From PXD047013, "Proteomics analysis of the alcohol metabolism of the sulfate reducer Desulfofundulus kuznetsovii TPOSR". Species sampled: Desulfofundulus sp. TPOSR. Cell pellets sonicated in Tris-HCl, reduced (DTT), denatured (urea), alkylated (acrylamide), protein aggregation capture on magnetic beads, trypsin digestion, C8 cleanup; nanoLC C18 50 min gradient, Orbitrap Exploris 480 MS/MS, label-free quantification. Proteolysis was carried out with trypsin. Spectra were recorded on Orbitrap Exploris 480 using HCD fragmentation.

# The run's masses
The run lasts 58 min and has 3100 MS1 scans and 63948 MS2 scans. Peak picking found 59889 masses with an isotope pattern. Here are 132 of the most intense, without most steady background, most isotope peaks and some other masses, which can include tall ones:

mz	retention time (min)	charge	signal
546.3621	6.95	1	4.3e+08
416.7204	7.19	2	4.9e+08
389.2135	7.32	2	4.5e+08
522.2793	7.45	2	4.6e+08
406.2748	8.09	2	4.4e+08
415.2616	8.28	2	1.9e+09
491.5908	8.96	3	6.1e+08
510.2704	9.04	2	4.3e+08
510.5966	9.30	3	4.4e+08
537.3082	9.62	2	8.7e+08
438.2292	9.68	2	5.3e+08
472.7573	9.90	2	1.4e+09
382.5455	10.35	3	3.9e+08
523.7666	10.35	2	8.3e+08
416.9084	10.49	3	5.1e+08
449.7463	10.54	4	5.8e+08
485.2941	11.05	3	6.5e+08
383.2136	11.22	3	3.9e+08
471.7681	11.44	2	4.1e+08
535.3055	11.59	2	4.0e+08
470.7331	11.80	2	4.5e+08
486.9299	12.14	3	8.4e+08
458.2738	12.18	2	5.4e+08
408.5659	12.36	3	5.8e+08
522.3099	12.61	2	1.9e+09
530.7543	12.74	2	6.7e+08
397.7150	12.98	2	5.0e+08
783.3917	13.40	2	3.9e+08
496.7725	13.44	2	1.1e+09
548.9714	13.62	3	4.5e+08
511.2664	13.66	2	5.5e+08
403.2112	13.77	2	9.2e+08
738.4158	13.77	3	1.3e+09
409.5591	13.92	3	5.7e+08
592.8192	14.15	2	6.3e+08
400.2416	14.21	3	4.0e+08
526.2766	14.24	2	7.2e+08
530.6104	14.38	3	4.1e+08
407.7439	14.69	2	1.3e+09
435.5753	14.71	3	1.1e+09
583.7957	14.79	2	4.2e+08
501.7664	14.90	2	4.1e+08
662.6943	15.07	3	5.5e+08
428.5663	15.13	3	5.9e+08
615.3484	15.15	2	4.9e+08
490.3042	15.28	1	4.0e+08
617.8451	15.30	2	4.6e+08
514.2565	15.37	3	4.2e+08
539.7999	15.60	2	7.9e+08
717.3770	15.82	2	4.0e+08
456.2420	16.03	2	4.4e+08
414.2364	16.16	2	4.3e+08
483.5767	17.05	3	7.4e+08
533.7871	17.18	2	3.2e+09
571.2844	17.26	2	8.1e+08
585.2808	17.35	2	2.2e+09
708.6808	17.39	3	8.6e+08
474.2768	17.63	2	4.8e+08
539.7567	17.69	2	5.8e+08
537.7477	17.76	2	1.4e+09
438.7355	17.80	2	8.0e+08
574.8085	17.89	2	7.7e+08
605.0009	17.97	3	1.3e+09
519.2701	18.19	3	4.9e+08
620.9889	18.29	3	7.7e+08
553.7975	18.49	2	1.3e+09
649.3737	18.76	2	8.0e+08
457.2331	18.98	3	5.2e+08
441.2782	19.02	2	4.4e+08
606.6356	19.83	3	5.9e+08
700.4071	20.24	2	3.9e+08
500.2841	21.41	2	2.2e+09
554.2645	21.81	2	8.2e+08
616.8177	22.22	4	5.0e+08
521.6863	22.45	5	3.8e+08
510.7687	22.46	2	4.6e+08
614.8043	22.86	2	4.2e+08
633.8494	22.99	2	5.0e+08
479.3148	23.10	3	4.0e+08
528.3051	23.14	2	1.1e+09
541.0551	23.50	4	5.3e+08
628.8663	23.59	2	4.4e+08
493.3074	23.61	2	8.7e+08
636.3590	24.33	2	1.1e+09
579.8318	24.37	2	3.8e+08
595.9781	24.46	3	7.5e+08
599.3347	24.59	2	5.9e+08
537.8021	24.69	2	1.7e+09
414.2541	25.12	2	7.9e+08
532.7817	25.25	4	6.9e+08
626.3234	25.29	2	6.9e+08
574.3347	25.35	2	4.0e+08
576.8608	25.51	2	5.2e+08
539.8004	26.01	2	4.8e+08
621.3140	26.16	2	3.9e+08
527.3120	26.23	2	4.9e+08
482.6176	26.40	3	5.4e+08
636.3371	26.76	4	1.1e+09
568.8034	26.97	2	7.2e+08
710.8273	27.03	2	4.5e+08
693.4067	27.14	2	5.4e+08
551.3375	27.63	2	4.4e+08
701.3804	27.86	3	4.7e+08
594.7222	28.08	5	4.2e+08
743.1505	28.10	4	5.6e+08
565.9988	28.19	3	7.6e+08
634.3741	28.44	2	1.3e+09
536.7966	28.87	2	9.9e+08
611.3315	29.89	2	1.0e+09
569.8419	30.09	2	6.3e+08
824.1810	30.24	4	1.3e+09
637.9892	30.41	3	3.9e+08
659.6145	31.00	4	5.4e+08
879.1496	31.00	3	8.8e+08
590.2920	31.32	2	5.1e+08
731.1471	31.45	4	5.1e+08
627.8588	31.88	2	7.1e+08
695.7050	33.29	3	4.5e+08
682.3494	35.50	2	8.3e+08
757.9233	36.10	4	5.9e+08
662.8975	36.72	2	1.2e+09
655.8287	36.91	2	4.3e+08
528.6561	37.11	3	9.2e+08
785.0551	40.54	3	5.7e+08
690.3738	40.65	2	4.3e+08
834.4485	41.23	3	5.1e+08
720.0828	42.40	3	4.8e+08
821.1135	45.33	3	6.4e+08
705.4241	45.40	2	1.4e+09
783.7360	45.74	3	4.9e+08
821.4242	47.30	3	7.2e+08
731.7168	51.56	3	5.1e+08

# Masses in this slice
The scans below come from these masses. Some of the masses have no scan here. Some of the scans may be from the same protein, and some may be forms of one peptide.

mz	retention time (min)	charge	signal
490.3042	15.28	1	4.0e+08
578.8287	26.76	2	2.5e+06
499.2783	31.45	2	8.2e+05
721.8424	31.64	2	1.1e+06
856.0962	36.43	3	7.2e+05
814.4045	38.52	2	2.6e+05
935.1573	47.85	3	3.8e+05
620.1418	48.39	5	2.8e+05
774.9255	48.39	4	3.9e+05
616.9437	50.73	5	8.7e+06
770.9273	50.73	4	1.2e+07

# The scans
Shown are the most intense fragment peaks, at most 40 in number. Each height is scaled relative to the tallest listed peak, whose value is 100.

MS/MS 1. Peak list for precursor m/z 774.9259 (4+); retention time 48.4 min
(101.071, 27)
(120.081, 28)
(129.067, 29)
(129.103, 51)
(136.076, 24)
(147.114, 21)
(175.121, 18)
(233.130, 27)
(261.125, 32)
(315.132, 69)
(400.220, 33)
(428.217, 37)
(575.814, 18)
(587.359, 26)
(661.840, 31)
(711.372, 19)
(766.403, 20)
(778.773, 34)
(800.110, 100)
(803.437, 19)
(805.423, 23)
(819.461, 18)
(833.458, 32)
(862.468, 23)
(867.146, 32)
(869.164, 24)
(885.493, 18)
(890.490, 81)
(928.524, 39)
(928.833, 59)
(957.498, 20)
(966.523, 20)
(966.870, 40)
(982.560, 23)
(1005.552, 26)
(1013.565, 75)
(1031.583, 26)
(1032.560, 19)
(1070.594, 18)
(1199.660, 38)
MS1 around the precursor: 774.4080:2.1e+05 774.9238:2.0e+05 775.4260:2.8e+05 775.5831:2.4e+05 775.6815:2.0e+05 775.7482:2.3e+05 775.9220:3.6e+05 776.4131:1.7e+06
Ions assigned: y1 +R (175.12), y5 (587.36), y7 +TD (803.44), y9 +PL (1013.57), y10(2+) +H (575.81), y17(2+) (1005.55), y20(2+) +PYK (1199.66), y20(3+) (800.11), y23(3+) +ATV (890.49), y25(3+) +DI (966.52), b2 +AG (129.07), b4 +AD (315.13), b5 +I (428.22), y3-NH3 (400.22), a2 (101.07), int. PY-CO (233.13), int. PY (261.13), Imm-Y (136.08)
Likeliest peptide: AGADIATVPYKVLM(+15.99)QMLKHPLTDIGIER
Conf.: 0.50
Next best: AGADIATVPYKVLMQM(+15.99)LKHPLTDIGIER [0.35]
The peaks do not settle the modification site.
From: Probable transaldolase (tal, A0A1M6KCQ2, Desulfofundulus thermosubterraneus)

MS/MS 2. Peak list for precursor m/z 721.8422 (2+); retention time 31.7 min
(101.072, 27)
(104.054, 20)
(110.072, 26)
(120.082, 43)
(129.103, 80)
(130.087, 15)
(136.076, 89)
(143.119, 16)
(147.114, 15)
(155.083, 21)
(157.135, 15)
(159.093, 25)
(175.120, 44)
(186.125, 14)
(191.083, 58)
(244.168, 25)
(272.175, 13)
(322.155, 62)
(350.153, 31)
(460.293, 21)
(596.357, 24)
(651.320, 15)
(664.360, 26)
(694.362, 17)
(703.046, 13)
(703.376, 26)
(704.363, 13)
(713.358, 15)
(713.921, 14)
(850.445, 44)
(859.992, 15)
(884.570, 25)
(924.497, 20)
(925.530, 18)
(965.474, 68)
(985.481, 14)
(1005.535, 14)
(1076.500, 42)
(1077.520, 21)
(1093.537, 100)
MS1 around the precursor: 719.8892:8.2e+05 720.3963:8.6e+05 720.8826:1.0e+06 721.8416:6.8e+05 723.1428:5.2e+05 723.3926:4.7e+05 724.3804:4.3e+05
Ions assigned: y1 +R (175.12), y4 +TLA (460.29), y6 +QD (703.38), y7 +F (850.45), y8 +D (965.47), y9 +Q (1093.54), b2 +YW (350.15), y9-NH3 (1076.50), a2 (322.16), Imm-Q (101.07), Imm-F (120.08), Imm-Y (136.08), Imm-W (159.09)
Likeliest peptide: YWQDFQDTLAR
Conf.: 0.99
From: Diguanylate cyclase (GGDEF) domain-containing protein (SAMN02745219_01302, A0A1M6EW85, Desulfofundulus thermosubterraneus)

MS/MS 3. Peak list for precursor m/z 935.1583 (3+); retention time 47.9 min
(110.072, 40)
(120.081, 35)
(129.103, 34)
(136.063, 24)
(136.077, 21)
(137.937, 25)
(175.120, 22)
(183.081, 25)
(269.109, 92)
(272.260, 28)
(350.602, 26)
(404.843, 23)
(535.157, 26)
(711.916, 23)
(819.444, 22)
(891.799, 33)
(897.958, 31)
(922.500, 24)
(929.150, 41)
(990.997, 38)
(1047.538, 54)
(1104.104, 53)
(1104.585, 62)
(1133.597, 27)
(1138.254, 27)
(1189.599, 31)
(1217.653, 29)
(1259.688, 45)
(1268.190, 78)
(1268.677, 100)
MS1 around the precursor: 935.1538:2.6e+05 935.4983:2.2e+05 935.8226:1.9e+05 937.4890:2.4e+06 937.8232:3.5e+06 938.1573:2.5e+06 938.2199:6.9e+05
Ions assigned: y1 +R (175.12), y14(2+) (897.96), y16(2+) +SV (991.00), y17(2+) +L (1047.54), y18(2+) +L (1104.10), y20(2+) +NL (1217.65), y21(2+) +T (1268.19), b2 +MH (269.11), y21-NH3(2+) (1259.69), p-H2O(3+) (929.15), Imm-H (110.07), Imm-F (120.08), Imm-Y (136.08)
Likeliest peptide: MHTNLLLSVPVRYWQDFQDTLAR
Conf.: 0.90
From: Diguanylate cyclase (GGDEF) domain-containing protein (SAMN02745219_01302, A0A1M6EW85, Desulfofundulus thermosubterraneus)

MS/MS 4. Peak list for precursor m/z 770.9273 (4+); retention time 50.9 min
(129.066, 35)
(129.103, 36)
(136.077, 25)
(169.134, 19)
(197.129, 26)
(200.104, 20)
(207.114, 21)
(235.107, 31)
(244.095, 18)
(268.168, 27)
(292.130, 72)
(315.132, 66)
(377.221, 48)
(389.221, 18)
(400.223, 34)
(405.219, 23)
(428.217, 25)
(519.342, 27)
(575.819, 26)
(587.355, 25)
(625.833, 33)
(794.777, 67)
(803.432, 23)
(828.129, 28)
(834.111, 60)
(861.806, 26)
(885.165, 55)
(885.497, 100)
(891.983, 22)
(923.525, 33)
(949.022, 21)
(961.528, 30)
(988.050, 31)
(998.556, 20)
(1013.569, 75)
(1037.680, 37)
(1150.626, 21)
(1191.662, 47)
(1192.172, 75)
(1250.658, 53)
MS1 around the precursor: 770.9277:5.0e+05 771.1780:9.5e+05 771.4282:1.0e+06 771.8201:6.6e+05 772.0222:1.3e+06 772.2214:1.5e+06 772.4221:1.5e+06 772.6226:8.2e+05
Ions assigned: y5 (587.36), y7 +TD (803.43), y9 +PL (1013.57), y10 +H (1150.63), y10(2+) (575.82), y20(2+) (1191.66), y20(3+) (794.78), y23(3+) +ATV (885.17), b2 +AG (129.07), b3 +A (200.10), b4 +D (315.13), b5 +I (428.22), y3-NH3 (400.22), int. GAD (244.10), int. PYK (389.22), Imm-Y (136.08), y23(3+) isotope (885.50), y20(2+) isotope (1192.17)
Likeliest peptide: AGADIATVPYKVLMQMLKHPLTDIGIER
Conf.: 0.90
From: Probable transaldolase (tal, A0A1M6KCQ2, Desulfofundulus thermosubterraneus)

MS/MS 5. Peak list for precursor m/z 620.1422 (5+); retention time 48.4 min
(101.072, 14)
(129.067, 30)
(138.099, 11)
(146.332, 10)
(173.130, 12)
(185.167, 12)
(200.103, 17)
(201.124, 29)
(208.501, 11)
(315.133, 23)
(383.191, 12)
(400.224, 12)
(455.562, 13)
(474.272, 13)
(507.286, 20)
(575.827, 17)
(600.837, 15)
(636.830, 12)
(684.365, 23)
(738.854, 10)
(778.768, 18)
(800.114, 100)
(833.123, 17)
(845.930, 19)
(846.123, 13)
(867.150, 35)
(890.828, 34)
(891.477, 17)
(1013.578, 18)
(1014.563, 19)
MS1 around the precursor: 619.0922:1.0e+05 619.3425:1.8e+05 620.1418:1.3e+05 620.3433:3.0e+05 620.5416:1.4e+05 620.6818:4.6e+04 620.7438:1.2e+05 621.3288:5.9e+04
Ions assigned: y4 (474.27), y9 (1013.58), y9(2+) (507.29), y10(2+) +H (575.83), y20(3+) (800.11), y21(3+) +V (833.12), b2 +AG (129.07), b3 +A (200.10), b4 +D (315.13), y3-NH3 (400.22), y6-H2O (684.37), a2 (101.07), int. TV-CO (173.13), int. TV (201.12)
Likeliest peptide: AGADIATVPYKVLM(+15.99)QMLKHPLTDIGIER
Conf.: 0.45
Next best: AGADIATVPYKVLMQM(+15.99)LKHPLTDIGIER [0.40]
The peaks do not settle the modification site.
From: Probable transaldolase (tal, A0A1M6KCQ2, Desulfofundulus thermosubterraneus)

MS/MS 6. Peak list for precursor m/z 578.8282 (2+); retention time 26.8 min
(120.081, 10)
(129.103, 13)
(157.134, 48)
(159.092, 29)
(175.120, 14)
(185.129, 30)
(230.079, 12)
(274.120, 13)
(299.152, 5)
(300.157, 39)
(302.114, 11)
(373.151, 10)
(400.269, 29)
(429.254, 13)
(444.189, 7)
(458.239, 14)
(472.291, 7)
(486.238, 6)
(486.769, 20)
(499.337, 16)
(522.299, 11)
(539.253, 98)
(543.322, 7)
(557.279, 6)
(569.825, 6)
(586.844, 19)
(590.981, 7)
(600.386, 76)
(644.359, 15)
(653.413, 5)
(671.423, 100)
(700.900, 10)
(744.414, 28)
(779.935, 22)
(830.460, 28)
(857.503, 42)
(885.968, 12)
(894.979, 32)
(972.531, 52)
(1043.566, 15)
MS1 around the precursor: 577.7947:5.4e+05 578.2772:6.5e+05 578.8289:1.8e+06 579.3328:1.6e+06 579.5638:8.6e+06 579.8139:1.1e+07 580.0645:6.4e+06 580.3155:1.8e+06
Ions assigned: y3 +PRK (400.27), y4 +V (499.34), y5 +T (600.39), y6 +A (671.42), y7 +W (857.50), y7(2+) (429.25), y8 +D (972.53), y8(2+) (486.77), y9 +A (1043.57), b2 +LA (185.13), b3 +D (300.16), b4 +W (486.24), b5 +A (557.28), y1-H2O (129.10), y6-H2O (653.41), a2 (157.13), a4 (458.24), p-H2O(2+) (569.83), int. DW-CO (274.12), int. DW (302.11), int. ADW (373.15), int. ADWA (444.19), Imm-W (159.09)
Likeliest peptide: LADWATVPRK
Conf.: 0.99
From: Probable transaldolase (tal, A0A1M6KCQ2, Desulfofundulus thermosubterraneus)

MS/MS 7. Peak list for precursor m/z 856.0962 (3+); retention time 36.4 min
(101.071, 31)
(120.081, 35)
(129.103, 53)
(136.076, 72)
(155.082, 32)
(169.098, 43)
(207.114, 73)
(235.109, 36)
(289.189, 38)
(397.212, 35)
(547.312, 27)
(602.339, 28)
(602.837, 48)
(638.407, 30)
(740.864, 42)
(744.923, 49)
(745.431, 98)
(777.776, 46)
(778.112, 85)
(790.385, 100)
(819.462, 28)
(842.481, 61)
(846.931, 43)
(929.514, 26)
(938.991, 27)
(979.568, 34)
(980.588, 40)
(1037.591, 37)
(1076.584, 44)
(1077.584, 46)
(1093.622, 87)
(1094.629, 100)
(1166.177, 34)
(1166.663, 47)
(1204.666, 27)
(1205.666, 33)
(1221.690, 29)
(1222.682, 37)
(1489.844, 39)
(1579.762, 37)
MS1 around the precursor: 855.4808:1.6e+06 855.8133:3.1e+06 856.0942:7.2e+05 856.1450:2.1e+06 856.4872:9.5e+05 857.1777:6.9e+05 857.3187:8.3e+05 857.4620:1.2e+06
Ions assigned: y14 (1579.76), y14(2+) (790.39), y15(2+) +L (846.93), y17(2+) +AL (938.99), Imm-F (120.08), Imm-Y (136.08)
Likeliest peptide: IGGDEFAALLPGTDEKTGEDIVYR
Conf.: 0.60
From: PAS domain S-box-containing protein/diguanylate cyclase (GGDEF) domain-containing protein (SAMN02745219_02719, A0A1M6JWU6, Desulfofundulus thermosubterraneus), if the peptide is right

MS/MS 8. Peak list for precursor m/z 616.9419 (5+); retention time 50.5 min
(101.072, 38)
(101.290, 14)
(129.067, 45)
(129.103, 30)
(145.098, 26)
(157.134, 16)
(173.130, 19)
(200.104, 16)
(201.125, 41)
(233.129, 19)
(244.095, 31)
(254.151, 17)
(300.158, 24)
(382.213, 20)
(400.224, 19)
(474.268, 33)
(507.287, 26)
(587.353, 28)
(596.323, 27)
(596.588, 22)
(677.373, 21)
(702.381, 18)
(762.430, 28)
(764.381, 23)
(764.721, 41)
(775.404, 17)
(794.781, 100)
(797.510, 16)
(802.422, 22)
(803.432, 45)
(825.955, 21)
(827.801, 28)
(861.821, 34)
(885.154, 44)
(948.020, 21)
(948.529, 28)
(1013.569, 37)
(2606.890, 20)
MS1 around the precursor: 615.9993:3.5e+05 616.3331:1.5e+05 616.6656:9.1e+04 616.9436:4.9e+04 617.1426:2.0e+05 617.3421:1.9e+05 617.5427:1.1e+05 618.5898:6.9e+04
Same neutral mass as scan 4, in a different charge state and at about the same time. Shared peaks include scan 4's b2, b3, y5, y7, y9, y20(3+) and y23(3+).
Ions assigned: y4 (474.27), y5 +I (587.35), y6 +D (702.38), y7 +T (803.43), y9 +PL (1013.57), y9(2+) (507.29), y14(2+) (825.96), y16(2+) +LM (948.02), y19(3+) +YKV (762.43), y20(3+) +P (794.78), y21(3+) +V (827.80), y23(3+) +AT (885.15), b2 +AG (129.07), b3 +A (200.10), y3-NH3 (400.22), a2 (101.07), int. TV-CO (173.13), int. TV (201.13), int. GAD (244.10), int. ADI (300.16), y16(2+) isotope (948.53)
Likeliest peptide: AGADIATVPYKVLMQMLKHPLTDIGIER
Conf.: 0.90
From: Probable transaldolase (tal, A0A1M6KCQ2, Desulfofundulus thermosubterraneus)

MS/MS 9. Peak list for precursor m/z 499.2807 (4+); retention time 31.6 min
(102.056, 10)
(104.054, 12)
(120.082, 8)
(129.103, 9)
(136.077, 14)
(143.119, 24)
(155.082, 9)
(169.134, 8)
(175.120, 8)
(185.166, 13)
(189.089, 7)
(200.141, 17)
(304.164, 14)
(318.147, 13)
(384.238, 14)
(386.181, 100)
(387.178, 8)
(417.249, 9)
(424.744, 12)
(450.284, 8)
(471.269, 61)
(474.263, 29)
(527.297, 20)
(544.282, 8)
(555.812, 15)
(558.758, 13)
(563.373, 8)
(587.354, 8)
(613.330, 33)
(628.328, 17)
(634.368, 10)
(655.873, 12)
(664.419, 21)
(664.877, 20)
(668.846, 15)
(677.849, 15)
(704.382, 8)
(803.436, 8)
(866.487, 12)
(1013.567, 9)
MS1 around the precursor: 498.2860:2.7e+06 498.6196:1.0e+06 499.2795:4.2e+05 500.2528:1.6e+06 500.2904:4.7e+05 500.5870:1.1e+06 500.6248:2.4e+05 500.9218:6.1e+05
Against scan 8, the neutral mass is about 1086.58 Da lighter. Recurring here: that scan's y5, y7 and y9.
Ions assigned: y1 +R (175.12), y2 +E (304.16), y3 +I (417.25), y5 +IG (587.35), y7 +TD (803.44), y9 +PL (1013.57), b12(2+) (704.38), a2 (185.17), Imm-E (102.06), Imm-M (104.05)
Likeliest peptide: VLMQMLKHPLTDIGIER
Conf.: 0.90
From: Probable transaldolase (tal, A0A1M6KCQ2, Desulfofundulus thermosubterraneus)

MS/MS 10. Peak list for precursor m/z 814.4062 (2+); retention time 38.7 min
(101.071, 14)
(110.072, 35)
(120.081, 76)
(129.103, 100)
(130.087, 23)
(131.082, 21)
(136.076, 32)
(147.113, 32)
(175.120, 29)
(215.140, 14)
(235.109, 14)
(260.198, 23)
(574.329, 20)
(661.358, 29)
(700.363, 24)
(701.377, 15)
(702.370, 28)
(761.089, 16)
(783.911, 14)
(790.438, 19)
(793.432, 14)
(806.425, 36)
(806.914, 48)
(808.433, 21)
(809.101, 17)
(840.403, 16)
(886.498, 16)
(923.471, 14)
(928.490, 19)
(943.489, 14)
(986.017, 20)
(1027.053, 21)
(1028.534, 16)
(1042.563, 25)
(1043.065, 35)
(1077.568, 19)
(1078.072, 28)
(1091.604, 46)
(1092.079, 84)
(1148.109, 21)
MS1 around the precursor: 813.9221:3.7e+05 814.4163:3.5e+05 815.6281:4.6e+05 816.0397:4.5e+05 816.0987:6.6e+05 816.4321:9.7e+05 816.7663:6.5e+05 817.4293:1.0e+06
Ions assigned: -
Likeliest peptide: no confident match

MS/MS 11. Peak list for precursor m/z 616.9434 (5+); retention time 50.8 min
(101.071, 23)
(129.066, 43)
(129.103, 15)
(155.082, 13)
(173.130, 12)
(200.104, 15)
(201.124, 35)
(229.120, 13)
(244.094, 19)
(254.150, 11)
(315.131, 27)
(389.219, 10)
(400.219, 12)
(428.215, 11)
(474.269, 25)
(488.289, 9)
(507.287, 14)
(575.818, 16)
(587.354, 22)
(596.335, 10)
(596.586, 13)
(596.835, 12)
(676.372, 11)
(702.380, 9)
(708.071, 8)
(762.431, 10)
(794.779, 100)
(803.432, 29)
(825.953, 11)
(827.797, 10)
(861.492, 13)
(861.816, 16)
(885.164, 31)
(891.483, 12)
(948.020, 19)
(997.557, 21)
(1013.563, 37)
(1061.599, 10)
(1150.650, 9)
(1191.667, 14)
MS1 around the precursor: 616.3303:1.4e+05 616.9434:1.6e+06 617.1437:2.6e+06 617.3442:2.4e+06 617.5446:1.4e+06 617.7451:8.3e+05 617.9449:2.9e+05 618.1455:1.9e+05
Same neutral mass as scan 4, in a different charge state and at about the same time. Shared peaks include scan 4's b5, y5, y7, y9, y10(2+), y20(2+), y20(3+) and y23(3+).
Ions assigned: y4 (474.27), y5 +I (587.35), y6 +D (702.38), y7 +T (803.43), y9 +PL (1013.56), y9(2+) (507.29), y10(2+) +H (575.82), y14(2+) (825.95), y15(2+) +M (891.48), y16(2+) +L (948.02), y17(2+) +V (997.56), y18(2+) +K (1061.60), y18(3+) (708.07), y19(3+) +Y (762.43), y20(2+) +P (1191.67), y20(3+) (794.78), y21(3+) +V (827.80), y22(3+) +T (861.49), y23(3+) +A (885.16), b2 +AG (129.07), b3 +A (200.10), b4 +D (315.13), b5 +I (428.22), y3-NH3 (400.22), a2 (101.07), int. TV-CO (173.13), int. TV (201.12), int. DI (229.12), int. GAD (244.09), int. PYK (389.22), int. VPYK (488.29)
Likeliest peptide: AGADIATVPYKVLMQMLKHPLTDIGIER
Conf.: 0.99
From: Probable transaldolase (tal, A0A1M6KCQ2, Desulfofundulus thermosubterraneus)

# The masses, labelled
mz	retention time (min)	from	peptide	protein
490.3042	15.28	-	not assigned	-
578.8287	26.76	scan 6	LADWATVPRK	tal
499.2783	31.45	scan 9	VLMQMLKHPLTDIGIER	tal
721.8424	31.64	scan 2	YWQDFQDTLAR	Diguanylate cyclase (GGDEF) domain-containing protein (A0A1M6EW85)
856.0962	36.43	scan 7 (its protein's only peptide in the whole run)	IGGDEFAALLPGTDEKTGEDIVYR (uncertain)	PAS domain S-box-containing protein/diguanylate cyclase (GGDEF) domain-containing protein (A0A1M6JWU6), if the peptide is right (rests on one peptide)
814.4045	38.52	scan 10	not assigned	-
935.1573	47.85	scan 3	MHTNLLLSVPVRYWQDFQDTLAR	Diguanylate cyclase (GGDEF) domain-containing protein (A0A1M6EW85)
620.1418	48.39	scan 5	AGADIATVPYKVLM(+15.99)QMLKHPLTDIGIER (site uncertain)	tal
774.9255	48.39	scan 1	AGADIATVPYKVLM(+15.99)QMLKHPLTDIGIER (site uncertain)	tal
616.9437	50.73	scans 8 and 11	AGADIATVPYKVLMQMLKHPLTDIGIER	tal
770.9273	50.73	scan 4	AGADIATVPYKVLMQMLKHPLTDIGIER	tal

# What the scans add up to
- Scans 1, 4, 5, 6, 8, 9 and 11: 3 peptides of Probable transaldolase (tal, A0A1M6KCQ2, Desulfofundulus thermosubterraneus). These scans cover residues 177-204 and 206-215 of its 215 residues.
- Scans 2 and 3: 2 peptides of Diguanylate cyclase (GGDEF) domain-containing protein (SAMN02745219_01302, A0A1M6EW85, Desulfofundulus thermosubterraneus). These scans cover residues 1-23 of its 471 residues.